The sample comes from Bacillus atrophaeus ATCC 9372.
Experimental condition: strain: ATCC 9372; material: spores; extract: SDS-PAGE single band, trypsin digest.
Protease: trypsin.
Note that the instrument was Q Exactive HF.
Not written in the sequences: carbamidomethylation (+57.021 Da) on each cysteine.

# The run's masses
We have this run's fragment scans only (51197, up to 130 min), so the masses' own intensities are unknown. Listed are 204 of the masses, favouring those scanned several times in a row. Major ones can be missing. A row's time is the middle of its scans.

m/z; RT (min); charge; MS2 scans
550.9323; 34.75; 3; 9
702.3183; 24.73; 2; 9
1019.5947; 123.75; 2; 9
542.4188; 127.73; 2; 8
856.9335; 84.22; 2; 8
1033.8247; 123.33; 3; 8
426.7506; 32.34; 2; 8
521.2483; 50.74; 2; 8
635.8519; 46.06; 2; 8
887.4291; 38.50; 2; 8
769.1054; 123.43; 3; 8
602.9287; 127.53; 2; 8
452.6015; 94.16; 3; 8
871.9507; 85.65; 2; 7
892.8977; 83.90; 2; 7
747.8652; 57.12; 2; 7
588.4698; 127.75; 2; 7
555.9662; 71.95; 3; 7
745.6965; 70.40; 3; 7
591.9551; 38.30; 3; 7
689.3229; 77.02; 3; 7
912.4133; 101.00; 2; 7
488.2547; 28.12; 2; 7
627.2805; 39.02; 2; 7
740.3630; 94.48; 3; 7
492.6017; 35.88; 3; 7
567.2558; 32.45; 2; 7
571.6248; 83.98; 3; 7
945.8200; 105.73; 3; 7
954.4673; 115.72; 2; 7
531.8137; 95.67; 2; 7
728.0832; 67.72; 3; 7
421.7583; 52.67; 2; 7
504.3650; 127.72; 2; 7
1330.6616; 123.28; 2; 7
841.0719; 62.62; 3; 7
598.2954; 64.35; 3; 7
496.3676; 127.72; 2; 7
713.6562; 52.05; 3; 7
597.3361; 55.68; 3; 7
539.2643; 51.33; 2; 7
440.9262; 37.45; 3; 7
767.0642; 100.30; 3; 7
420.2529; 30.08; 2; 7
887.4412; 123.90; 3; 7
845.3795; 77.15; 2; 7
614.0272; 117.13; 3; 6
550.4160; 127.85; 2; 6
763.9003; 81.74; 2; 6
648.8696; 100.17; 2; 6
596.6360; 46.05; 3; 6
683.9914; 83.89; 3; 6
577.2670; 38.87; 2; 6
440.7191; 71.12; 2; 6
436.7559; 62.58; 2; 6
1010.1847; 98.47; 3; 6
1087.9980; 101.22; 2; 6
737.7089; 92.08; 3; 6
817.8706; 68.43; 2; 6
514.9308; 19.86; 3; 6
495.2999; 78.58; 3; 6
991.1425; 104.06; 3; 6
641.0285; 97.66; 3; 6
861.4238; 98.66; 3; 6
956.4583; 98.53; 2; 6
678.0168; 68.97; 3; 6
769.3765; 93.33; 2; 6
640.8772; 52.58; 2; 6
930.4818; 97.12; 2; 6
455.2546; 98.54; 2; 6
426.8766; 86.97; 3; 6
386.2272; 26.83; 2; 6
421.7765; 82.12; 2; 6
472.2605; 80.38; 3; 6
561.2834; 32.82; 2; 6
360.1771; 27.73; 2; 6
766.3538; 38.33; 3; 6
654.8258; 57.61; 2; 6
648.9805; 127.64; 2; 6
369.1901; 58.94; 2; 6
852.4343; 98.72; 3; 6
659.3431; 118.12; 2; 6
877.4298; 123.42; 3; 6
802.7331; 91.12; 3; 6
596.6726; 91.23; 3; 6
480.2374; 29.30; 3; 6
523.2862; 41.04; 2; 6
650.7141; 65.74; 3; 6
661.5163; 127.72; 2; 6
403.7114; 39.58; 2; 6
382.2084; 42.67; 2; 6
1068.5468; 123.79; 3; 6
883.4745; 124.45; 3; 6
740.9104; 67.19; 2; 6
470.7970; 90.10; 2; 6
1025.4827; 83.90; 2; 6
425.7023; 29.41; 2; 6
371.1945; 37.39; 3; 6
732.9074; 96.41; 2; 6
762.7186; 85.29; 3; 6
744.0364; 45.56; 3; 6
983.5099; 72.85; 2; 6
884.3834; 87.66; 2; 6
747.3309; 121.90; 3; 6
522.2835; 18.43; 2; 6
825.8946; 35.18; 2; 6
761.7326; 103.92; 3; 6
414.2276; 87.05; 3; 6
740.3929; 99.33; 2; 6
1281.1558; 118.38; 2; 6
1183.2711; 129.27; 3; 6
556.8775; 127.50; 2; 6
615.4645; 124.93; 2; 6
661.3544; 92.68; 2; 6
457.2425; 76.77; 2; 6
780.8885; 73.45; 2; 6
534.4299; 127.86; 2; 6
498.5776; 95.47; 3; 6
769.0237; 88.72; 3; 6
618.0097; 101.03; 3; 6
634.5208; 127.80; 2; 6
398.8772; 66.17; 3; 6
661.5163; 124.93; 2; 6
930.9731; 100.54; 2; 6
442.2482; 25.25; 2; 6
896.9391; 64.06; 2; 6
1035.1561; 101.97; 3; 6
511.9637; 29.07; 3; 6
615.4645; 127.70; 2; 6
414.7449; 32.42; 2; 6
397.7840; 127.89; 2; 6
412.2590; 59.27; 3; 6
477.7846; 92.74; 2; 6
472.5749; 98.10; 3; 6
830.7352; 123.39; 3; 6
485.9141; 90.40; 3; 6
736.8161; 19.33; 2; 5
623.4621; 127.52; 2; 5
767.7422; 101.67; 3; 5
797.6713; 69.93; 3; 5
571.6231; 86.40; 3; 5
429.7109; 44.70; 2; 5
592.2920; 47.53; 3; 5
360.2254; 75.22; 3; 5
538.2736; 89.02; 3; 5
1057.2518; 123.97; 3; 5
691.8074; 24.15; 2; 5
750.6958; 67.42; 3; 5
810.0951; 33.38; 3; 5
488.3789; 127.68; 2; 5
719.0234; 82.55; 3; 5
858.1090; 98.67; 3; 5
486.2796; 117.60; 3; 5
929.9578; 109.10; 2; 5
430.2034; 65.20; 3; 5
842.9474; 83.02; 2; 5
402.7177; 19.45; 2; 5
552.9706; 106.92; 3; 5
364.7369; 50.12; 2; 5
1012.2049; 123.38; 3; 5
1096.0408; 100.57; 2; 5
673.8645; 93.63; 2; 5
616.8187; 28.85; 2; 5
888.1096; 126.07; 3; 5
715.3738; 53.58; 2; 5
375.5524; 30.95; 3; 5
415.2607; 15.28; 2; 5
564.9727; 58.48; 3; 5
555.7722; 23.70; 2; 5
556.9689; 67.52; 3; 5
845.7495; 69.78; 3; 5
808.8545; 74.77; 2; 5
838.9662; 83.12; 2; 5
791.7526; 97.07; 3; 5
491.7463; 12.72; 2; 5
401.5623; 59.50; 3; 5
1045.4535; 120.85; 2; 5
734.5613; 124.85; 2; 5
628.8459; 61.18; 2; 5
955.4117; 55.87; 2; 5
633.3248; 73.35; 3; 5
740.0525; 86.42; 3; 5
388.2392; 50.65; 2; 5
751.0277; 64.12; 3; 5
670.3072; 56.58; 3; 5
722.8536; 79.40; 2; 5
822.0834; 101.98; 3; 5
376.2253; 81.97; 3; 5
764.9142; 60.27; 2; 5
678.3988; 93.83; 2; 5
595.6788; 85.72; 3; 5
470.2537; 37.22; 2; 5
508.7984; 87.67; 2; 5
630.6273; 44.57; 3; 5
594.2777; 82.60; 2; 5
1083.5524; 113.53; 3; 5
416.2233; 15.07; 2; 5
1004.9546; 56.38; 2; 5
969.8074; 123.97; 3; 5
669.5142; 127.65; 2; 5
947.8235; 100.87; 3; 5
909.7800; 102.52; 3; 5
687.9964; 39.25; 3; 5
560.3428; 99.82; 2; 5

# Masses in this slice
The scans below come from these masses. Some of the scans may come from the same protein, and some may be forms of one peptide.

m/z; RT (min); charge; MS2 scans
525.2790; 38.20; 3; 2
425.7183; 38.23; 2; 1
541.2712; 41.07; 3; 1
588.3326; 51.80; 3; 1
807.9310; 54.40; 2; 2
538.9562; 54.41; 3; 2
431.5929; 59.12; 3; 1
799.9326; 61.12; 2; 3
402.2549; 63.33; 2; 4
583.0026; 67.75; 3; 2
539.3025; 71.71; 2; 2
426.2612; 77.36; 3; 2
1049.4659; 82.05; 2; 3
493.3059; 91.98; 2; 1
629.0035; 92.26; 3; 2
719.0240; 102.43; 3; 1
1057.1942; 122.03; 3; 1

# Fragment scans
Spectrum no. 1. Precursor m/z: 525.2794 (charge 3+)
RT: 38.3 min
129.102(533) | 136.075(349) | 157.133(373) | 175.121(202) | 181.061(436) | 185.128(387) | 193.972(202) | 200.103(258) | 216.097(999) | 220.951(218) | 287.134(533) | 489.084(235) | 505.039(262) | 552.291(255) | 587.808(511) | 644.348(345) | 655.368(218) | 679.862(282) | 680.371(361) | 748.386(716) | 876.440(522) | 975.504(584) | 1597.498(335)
ID: SQALAQVQGHLHER
Conf.: 99%
Labelled peaks:
internal AL-CO 157.133
y1 175.121
internal AL 185.128
internal QA 200.103
b2 216.097
b3 287.134
y9++ 552.291
y10++ 587.808
y11++ 644.348
y12++ 679.862
b7-H2O 680.371
y6 748.386
y7 876.440
y8 975.504

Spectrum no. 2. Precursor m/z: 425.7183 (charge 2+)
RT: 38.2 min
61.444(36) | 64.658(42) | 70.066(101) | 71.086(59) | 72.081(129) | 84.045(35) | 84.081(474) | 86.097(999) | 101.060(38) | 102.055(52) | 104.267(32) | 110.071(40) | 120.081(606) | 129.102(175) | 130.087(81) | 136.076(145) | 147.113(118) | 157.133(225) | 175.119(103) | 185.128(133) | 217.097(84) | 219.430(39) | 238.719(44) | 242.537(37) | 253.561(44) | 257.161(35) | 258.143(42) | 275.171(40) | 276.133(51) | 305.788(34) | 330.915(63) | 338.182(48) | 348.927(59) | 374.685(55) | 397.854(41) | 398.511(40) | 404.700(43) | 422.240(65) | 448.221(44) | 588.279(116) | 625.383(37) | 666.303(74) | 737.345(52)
ID: LADEFQK
Conf.: 99%
Labelled peaks:
imm E-H2O 84.045
imm K-NH3 84.081
imm L/I 86.097
imm E 102.055
imm F 120.081
y1-H2O 129.102
y1-NH3 130.087
y1 147.113
a2 157.133
b2 185.128
y2-H2O 257.161
y2-NH3 258.143
y2 275.171
internal FQ 276.133
y3 422.240
y5 666.303
y6 737.345

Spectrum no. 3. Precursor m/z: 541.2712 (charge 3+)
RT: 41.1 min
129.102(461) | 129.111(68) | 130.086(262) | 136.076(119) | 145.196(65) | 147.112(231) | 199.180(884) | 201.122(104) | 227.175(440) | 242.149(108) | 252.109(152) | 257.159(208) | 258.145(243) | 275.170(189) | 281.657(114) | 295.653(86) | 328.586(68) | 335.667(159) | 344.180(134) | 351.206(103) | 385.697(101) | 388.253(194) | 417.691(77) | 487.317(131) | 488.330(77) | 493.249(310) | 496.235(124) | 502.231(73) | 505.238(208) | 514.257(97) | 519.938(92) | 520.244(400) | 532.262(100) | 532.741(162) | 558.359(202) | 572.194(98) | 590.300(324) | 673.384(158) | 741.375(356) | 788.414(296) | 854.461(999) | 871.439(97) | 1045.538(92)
ID: AGLHNPPM[Oxidation]DDAVIQK
Conf.: 99%
Labelled peaks:
y1-H2O 129.102
y1-NH3 130.086
y1 147.112
b3 242.149
y2-H2O 257.159
y2-NH3 258.145
y2 275.170
b6++ 295.653
b7-NH3++ 335.667
b7++ 344.180
y3 388.253
y4 487.317
b5 493.249
precursor-CH4SO+++ 519.938
y5 558.359
b6 590.300
y6 673.384
y7 788.414

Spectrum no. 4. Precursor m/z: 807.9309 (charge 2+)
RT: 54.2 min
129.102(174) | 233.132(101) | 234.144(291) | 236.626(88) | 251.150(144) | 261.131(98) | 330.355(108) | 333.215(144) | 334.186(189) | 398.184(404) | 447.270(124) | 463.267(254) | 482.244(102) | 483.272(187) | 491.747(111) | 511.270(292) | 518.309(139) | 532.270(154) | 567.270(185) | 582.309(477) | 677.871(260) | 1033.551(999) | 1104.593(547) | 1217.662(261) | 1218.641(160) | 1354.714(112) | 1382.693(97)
ID: M[Oxidation]IHLAPNTSSTIVSK
Conf.: 90%
Labelled peaks:
y1-H2O 129.102
a2 233.132
y2 234.144
internal IH 251.150
b2 261.131
y3 333.215
b3-CH4SO 334.186
b3 398.184
b4-CH4SO 447.270
b9-H2O++ 482.244
a4 483.272
b4 511.270
b5-CH4SO 518.309
b5 582.309
y13++ 677.871
y10 1033.551
y11 1104.593
y12 1217.662
b12-CH4SO 1218.641
y13 1354.714

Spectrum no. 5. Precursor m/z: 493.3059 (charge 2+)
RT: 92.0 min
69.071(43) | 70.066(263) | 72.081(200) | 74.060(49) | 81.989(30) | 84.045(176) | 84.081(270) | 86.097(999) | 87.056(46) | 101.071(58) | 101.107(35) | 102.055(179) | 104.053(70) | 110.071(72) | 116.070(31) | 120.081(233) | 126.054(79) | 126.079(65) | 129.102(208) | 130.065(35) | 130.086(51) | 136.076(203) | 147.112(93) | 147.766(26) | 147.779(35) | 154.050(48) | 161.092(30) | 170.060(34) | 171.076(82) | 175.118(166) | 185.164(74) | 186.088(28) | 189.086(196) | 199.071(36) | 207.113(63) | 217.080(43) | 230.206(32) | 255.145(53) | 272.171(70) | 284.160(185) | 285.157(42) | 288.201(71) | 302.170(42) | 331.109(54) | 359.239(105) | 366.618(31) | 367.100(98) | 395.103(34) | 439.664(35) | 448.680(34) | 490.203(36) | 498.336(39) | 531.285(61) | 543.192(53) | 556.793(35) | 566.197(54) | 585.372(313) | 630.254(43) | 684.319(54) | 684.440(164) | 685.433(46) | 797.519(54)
ID: STLVSLIPR
Conf.: 99%
Labelled peaks:
imm P 70.066
imm V 72.081
imm T 74.060
imm L/I 86.097
a2 161.092
b2-H2O 171.076
y1 175.118
b2 189.086
y2-NH3 255.145
y2 272.171
b3-H2O 284.160
b3 302.170
y4 498.336
y5 585.372
y6 684.440
y7 797.519

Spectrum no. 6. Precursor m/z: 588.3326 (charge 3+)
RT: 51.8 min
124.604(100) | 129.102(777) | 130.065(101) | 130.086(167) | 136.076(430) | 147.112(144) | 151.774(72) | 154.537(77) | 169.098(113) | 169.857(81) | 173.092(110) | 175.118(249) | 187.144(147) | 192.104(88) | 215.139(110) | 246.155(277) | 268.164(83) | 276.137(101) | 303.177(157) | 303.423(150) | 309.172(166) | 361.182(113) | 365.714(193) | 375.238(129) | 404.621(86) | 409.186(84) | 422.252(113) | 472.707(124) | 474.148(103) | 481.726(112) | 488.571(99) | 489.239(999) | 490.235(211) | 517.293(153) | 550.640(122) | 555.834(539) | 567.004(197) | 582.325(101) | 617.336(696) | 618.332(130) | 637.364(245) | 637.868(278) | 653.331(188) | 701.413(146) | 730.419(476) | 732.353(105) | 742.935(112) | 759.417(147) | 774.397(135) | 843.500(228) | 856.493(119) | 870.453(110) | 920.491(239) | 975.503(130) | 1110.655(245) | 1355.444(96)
ID: LTM[Oxidation]KYPAVILKGEGAR
Conf.: 99%
Labelled peaks:
imm Y 136.076
internal PA 169.098
y1 175.118
a2 187.144
b2 215.139
y2 246.155
internal PAV 268.164
internal M[Oxidation]K 276.137
y3 303.177
y6++ 309.172
y7++ 365.714
y8++ 422.252
y5 489.239
b9++ 517.293
y15+++ 550.640
y11++ 555.834
precursor-CH4SO+++ 567.004
precursor-H2O+++ 582.325
y6 617.336
y12++ 637.364
y12++ isotope 637.868
b5 653.331
y13++ 701.413
y7 730.419
b14++ 759.417
y8 843.500
b8-CH4SO 856.493
b8 920.491
y11 1110.655

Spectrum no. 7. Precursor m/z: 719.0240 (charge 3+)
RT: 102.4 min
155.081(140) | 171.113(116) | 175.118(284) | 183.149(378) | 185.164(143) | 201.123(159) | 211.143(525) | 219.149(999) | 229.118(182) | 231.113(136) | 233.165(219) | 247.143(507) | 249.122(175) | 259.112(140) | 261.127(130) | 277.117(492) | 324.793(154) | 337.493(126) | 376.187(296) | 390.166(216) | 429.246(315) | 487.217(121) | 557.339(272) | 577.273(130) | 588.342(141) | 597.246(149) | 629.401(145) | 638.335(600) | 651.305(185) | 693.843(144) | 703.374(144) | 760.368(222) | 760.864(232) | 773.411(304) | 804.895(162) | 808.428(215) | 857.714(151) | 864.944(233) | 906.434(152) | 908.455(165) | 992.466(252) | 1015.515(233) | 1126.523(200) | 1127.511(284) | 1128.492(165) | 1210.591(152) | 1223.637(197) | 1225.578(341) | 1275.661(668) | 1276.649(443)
ID: VFEFIDEPYELTDKPNAK
Conf.: 90%
Labelled peaks:
y2-NH3 201.123
a2 219.149
b2 247.143
b3 376.187
internal EPY 390.166
y4 429.246
y5 557.339
y11++ 638.335
y12-H2O++ 693.843
y13++ 760.368
y13++ isotope 760.864
y7 773.411
y11 1275.661

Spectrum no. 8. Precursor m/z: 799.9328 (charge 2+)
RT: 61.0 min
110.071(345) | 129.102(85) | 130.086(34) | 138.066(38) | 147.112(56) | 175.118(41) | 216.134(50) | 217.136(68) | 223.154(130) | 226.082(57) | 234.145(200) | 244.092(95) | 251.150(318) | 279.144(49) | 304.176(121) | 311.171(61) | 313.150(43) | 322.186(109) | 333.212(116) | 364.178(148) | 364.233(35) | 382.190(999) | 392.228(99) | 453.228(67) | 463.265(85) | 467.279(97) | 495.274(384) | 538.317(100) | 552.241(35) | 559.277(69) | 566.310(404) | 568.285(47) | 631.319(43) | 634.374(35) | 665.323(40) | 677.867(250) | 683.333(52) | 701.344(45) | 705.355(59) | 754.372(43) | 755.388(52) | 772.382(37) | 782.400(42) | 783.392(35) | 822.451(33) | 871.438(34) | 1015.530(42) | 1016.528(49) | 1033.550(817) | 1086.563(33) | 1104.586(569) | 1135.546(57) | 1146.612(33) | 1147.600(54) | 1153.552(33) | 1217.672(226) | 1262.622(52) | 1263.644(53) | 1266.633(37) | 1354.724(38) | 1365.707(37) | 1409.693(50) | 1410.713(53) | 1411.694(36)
Relative to scan 4, this peptide measures about 16.00 Da lighter. The peaks in common include that scan's y2, y3, y10, y11, y12, y13 and y13++. Moved by the same mass: that scan's b3 to 382.190, b4 to 495.274, b5 to 566.310.
ID: MIHLAPNTSSTIVSK
Conf.: 99%
Labelled peaks:
imm H 110.071
y1-H2O 129.102
y1-NH3 130.086
y1 147.112
y2-H2O 216.134
a2 217.136
internal IH-CO 223.154
y2 234.145
internal IH 251.150
internal PNT 313.150
internal HLA 322.186
y3 333.212
b3-H2O 364.178
internal IHL 364.233
b3 382.190
a4 467.279
b4 495.274
a5 538.317
b5 566.310
b11-H2O++ 568.285
y6 634.374
y13++ 677.867
y8 822.451
y10-H2O 1015.530
y10-NH3 1016.528
y10 1033.550
y11 1104.586
b11-H2O 1135.546
y12 1217.672
y13 1354.724
b13 1365.707

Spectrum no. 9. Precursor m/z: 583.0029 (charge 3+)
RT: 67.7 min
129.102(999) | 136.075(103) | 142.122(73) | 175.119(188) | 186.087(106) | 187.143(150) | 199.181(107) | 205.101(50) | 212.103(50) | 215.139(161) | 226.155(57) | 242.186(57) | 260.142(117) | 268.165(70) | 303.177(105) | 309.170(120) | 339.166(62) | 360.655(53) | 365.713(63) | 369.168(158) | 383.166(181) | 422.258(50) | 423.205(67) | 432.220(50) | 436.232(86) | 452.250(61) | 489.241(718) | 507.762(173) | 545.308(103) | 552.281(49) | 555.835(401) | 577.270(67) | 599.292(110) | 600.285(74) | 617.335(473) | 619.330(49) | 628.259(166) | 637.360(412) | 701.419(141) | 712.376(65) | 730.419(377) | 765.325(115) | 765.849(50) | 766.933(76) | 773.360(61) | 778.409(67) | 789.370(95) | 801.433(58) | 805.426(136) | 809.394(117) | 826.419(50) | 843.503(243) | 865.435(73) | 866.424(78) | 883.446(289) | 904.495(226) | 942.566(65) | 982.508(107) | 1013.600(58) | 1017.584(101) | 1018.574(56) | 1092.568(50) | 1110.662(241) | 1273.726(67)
Compared with scan 6, this peptide measures about 15.99 Da lighter. Shared peaks include that scan's y7, y7++, y8, y8++, y11, y11++, y12++ and y13++. Moved by the same mass, divided by the ion's charge: that scan's b8 to 904.495, y15+++ to 545.308.
ID: LTMKYPAVILKGEGAR
Conf.: 99%
Labelled peaks:
imm Y 136.075
y1 175.119
a2 187.143
b2 215.139
internal LK 242.186
internal MK 260.142
internal PAV 268.165
y3 303.177
y6++ 309.170
y7++ 365.713
y8++ 422.258
internal MKY 423.205
y4 432.220
y5 489.241
y15+++ 545.308
y11++ 555.835
y6 617.335
b5-H2O 619.330
y12++ 637.360
y13++ 701.419
y7 730.419
y14++ 766.933
b7 805.426
y8 843.503
b8 904.495
y9 942.566
y10 1013.600
b9 1017.584
y11 1110.662
y12 1273.726

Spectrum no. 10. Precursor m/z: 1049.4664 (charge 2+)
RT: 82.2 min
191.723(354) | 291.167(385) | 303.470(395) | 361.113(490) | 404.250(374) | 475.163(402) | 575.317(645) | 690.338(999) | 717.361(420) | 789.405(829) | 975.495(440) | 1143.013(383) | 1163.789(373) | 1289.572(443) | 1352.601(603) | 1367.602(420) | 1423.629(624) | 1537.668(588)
ID: TVCEANATM[Oxidation]EWVDGNIGSK
Conf.: 99%
Labelled peaks:
y3 291.167
internal CEA 361.113
y4 404.250
y6 575.317
y7 690.338
y8 789.405
y9 975.495
y12 1352.601
y13 1423.629
y14 1537.668

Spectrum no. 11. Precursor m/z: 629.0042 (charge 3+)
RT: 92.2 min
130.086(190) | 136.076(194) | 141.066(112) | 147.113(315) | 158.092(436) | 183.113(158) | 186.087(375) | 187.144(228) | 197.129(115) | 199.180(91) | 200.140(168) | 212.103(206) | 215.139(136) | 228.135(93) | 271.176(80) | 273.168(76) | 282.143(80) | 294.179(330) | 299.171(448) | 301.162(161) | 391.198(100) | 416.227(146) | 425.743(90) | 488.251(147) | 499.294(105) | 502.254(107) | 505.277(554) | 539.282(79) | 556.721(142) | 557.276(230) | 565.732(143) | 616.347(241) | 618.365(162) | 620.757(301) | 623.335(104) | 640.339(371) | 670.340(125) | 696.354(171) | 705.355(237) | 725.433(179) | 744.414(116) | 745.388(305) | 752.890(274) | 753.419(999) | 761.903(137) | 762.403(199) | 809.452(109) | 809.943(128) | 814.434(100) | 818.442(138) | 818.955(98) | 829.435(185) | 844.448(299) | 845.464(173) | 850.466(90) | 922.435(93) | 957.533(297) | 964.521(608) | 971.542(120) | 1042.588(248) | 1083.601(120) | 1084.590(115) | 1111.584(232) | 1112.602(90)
ID: QVTLDENKLVESLSGPR
Conf.: 90%
Labelled peaks:
y1-NH3 158.092
a2 200.140
b2 228.135
y4 416.227
b5-H2O 539.282
y6 616.347
precursor-NH3+++ 623.335
b12-NH3++ 670.340
y7 745.388
y15++ 829.435
y8 844.448
y9 957.533

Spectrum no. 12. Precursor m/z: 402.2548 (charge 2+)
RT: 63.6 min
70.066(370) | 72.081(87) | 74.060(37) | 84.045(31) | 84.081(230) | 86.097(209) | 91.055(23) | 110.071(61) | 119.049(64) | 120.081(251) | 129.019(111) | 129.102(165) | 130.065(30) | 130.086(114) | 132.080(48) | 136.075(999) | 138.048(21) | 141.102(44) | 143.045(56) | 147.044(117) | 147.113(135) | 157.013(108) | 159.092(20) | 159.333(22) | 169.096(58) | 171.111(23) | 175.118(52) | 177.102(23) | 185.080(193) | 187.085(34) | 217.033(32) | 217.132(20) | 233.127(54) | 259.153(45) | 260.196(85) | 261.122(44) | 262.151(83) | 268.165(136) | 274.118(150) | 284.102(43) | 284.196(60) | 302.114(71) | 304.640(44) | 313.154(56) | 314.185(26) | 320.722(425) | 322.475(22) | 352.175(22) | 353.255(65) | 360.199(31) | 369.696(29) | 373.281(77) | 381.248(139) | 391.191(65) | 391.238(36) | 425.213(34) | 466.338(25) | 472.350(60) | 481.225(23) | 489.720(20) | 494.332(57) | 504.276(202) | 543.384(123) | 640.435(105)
ID: YPAVILK
Conf.: 99%
Labelled peaks:
imm P 70.066
imm V 72.081
imm K-NH3 84.081
imm L/I 86.097
y1-H2O 129.102
y1-NH3 130.086
imm Y 136.075
internal PA-CO 141.102
y1 147.113
internal PA 169.096
internal AV 171.111
a2 233.127
y2 260.196
b2 261.122
internal PAV 268.165
internal AVI 284.196
y6++ 320.722
y3 373.281
internal PAVI 381.248
y4 472.350
internal PAVIL 494.332
y5 543.384
y6 640.435

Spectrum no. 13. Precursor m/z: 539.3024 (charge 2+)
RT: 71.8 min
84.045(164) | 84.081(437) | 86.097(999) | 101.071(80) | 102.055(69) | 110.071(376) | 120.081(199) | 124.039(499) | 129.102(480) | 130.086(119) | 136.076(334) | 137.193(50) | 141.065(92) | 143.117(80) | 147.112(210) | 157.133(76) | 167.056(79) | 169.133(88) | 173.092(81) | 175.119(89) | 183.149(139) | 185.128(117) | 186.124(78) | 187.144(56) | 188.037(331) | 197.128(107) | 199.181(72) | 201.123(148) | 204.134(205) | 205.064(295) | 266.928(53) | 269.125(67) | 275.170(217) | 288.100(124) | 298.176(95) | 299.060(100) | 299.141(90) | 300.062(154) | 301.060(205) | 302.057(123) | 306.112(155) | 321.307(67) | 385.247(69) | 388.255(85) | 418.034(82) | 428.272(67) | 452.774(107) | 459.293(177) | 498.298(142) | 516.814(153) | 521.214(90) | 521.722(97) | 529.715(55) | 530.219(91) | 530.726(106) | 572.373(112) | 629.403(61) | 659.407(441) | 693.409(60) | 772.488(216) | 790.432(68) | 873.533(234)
ID: GM[Oxidation]TLSIALAGK
Conf.: 99%
Labelled peaks:
imm K-NH3 84.081
imm L/I 86.097
y1-H2O 129.102
y1-NH3 130.086
b2-CH4SO 141.065
y1 147.112
y2-H2O 186.124
y2 204.134
b2 205.064
y3 275.170
b3-H2O 288.100
b3 306.112
y4 388.255
y9-H2O++ 428.272
y5 459.293
y6 572.373
y7 659.407
y8 772.488
y9 873.533

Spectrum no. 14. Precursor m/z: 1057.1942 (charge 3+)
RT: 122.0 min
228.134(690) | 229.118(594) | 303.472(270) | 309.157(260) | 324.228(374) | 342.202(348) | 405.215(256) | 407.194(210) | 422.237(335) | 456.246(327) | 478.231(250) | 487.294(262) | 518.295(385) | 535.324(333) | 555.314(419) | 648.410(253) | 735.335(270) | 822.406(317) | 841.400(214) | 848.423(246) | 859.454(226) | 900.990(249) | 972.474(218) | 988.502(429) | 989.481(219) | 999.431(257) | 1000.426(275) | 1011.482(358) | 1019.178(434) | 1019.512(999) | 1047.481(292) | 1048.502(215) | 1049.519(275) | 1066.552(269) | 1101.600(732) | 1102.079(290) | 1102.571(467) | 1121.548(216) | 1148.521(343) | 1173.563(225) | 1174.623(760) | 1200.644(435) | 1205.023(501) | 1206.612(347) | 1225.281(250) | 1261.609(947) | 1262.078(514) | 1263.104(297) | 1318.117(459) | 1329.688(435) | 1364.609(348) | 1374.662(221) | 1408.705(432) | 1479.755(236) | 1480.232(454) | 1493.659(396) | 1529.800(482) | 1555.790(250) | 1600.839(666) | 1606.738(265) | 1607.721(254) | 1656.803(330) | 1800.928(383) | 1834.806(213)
ID: NPPLLILDEATSALDLESEHYIQEAMEK
Conf.: 99%
Labelled peaks:
b3 309.157
internal PLL 324.228
internal ILD 342.202
b4-NH3 405.215
y3 407.194
b4 422.237
y4 478.231
b5-NH3 518.295
b5 535.324
b6 648.410
y6 735.335
y7 848.423
y8 1011.482
y27+++ 1019.178
y27+++ isotope 1019.512
y18++ 1047.481
y9 1148.521
y21++ 1205.023
y23++ 1318.117
y11 1364.609
y24++ 1374.662
y26++ 1479.755
y12 1493.659
y13 1606.738

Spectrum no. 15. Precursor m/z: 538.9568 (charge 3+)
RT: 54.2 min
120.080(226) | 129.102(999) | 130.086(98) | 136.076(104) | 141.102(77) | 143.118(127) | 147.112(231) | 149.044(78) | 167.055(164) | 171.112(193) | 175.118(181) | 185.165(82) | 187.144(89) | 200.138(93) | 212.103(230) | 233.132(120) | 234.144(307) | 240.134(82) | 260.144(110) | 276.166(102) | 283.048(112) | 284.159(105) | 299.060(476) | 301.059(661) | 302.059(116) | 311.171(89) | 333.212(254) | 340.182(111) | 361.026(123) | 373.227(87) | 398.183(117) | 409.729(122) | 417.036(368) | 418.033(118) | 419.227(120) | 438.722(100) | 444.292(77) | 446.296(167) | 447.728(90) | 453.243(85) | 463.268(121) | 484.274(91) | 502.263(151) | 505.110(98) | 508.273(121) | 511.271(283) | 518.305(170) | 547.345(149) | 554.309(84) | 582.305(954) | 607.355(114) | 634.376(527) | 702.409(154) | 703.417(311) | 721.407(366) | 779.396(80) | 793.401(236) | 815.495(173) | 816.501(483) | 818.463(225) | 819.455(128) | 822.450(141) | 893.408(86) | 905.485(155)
Same neutral mass as scan 4, at another charge and at about the same time. Shared peaks include scan 4's b3, b4, b5, y2 and y3.
ID: M[Oxidation]IHLAPNTSSTIVSK
Conf.: 99%
Labelled peaks:
y1-H2O 129.102
y1-NH3 130.086
y1 147.112
a2 233.132
y2 234.144
y3 333.212
b6++ 340.182
b3 398.183
b8-H2O++ 438.722
y4 446.296
b8++ 447.728
y10-H2O++ 508.273
b4 511.271
b5-CH4SO 518.305
y5 547.345
a5 554.309
b5 582.305
y6 634.376
y7 721.407
b7 793.401
y8 822.450
Probable second peptide in the scan: MKIGIIGASGK (2+, m/z 537.82): b2 260.144, b3 373.227, y5 419.227, y8 702.409, y9 815.495

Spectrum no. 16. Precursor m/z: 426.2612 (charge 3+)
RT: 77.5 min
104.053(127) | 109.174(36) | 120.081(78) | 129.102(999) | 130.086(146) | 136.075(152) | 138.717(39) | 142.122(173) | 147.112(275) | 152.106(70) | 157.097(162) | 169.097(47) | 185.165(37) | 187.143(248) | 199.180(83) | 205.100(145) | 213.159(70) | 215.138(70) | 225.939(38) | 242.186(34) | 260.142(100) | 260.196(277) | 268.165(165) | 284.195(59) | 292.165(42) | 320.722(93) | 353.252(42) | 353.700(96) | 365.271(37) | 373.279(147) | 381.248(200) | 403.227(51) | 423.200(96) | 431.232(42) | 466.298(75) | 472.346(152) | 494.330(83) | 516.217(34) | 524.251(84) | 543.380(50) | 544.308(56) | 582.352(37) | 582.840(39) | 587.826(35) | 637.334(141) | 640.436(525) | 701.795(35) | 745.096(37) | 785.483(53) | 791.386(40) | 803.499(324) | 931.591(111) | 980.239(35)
Compared with scan 9, this peptide measures about 470.23 Da lighter. Recurring here: scan 9's b2. Shifted by that mass, divided by the ion's charge: scan 9's y6 to 147.112 (y1 here), y7 to 260.196 (y2 here), y8 to 373.279 (y3 here), y8++ to 187.143 (y3++ here), y9 to 472.346 (y4 here).
ID: LTMKYPAVILK
Conf.: 99%
Labelled peaks:
imm M 104.053
y1-H2O 129.102
y1-NH3 130.086
imm Y 136.075
y1 147.112
internal PA 169.097
internal VI-CO 185.165
y3++ 187.143
internal VI 213.159
b2 215.138
y2-H2O 242.186
internal MK 260.142
y2 260.196
internal PAV 268.165
internal AVI 284.195
internal KY 292.165
y6++ 320.722
y3 373.279
internal PAVI 381.248
y8++ 466.298
y4 472.346
internal PAVIL 494.330
internal TMKY 524.251
y5 543.380
b5 637.334
y6 640.436
y7 803.499
y8 931.591

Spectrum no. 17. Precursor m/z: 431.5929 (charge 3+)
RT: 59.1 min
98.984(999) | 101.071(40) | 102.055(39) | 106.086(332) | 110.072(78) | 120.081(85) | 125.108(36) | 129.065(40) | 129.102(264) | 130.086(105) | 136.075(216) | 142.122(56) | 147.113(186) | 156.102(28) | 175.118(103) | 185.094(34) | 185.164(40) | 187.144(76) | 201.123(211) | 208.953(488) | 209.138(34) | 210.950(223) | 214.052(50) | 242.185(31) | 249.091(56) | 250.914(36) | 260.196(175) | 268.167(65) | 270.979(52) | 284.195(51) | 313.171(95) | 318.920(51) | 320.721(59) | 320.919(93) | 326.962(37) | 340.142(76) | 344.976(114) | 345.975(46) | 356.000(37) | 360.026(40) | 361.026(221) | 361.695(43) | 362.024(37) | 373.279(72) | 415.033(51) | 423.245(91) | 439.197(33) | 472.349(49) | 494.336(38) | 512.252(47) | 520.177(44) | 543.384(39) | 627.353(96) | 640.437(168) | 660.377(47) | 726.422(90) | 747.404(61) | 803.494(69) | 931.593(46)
Against scan 16, this peptide measures about 16.00 Da heavier. Recurring here: scan 16's y3, y3++, y4, y5, y6, y6++, y7 and y8.
ID: LTM[Oxidation]KYPAVILK
Conf.: 99%
Labelled peaks:
y1-H2O 129.102
y1-NH3 130.086
imm Y 136.075
y1 147.113
y3++ 187.144
y2-H2O 242.185
y2 260.196
internal AVI 284.195
y6++ 320.721
y3 373.279
internal M[Oxidation]KY 439.197
y4 472.349
y5 543.384
y6 640.437
y7 803.494
y8 931.593

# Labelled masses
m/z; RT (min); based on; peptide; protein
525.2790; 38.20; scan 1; SQALAQVQGHLHER; ABC transporter ATP-binding protein (A0ABN3Z6U8)
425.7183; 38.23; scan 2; LADEFQK; Acyl-CoA dehydrogenase (A0ABM5M4N5)
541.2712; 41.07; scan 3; AGLHNPPM[Oxidation]DDAVIQK; Acyl-CoA dehydrogenase (A0ABM5M4N5)
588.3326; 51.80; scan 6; LTM[Oxidation]KYPAVILKGEGAR; FeS cluster formation protein (A0ABM5M0W1)
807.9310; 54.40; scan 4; M[Oxidation]IHLAPNTSSTIVSK; FeS cluster formation protein (A0ABM5M0W1)
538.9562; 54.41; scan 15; M[Oxidation]IHLAPNTSSTIVSK; FeS cluster formation protein (A0ABM5M0W1)
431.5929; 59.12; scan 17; LTM[Oxidation]KYPAVILK; FeS cluster formation protein (A0ABM5M0W1)
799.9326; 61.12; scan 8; MIHLAPNTSSTIVSK; FeS cluster formation protein (A0ABM5M0W1)
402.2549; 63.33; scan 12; YPAVILK; FeS cluster formation protein (A0ABM5M0W1)
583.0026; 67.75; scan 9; LTMKYPAVILKGEGAR; FeS cluster formation protein (A0ABM5M0W1)
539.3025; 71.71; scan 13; GM[Oxidation]TLSIALAGK; FeS cluster formation protein (A0ABM5M0W1)
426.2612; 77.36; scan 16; LTMKYPAVILK; FeS cluster formation protein (A0ABM5M0W1)
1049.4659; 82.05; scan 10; TVCEANATM[Oxidation]EWVDGNIGSK; FeS cluster formation protein (A0ABM5M0W1)
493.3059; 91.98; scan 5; STLVSLIPR; ABC transporter ATP-binding protein (A0ABN3Z6U8)
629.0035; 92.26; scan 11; QVTLDENKLVESLSGPR; Acyl-CoA dehydrogenase (A0ABM5M4N5)
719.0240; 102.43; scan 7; VFEFIDEPYELTDKPNAK; ABC transporter ATP-binding protein (A0ABN3Z6U8)
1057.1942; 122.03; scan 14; NPPLLILDEATSALDLESEHYIQEAMEK; ABC transporter ATP-binding protein (A0ABN3Z6U8)

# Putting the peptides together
- Scans 1, 5, 7 and 14: 4 peptides of ABC transporter ATP-binding protein (BATR1942_01920, A0ABN3Z6U8). These scans cover residues 194-207, 315-332, 382-390 and 496-523 of its 580 residues.
- Scans 2, 3 and 11: 3 peptides of Acyl-CoA dehydrogenase (BATR1942_20990, A0ABM5M4N5). These scans cover residues 21-27, 216-232 and 360-374 of its 382 residues.
- Scans 4, 6, 8, 9, 10, 12, 13, 15, 16 and 17: 6 peptides of FeS cluster formation protein (BATR1942_14250, A0ABM5M0W1). These scans cover residues 276-321 and 331-345 of its 465 residues.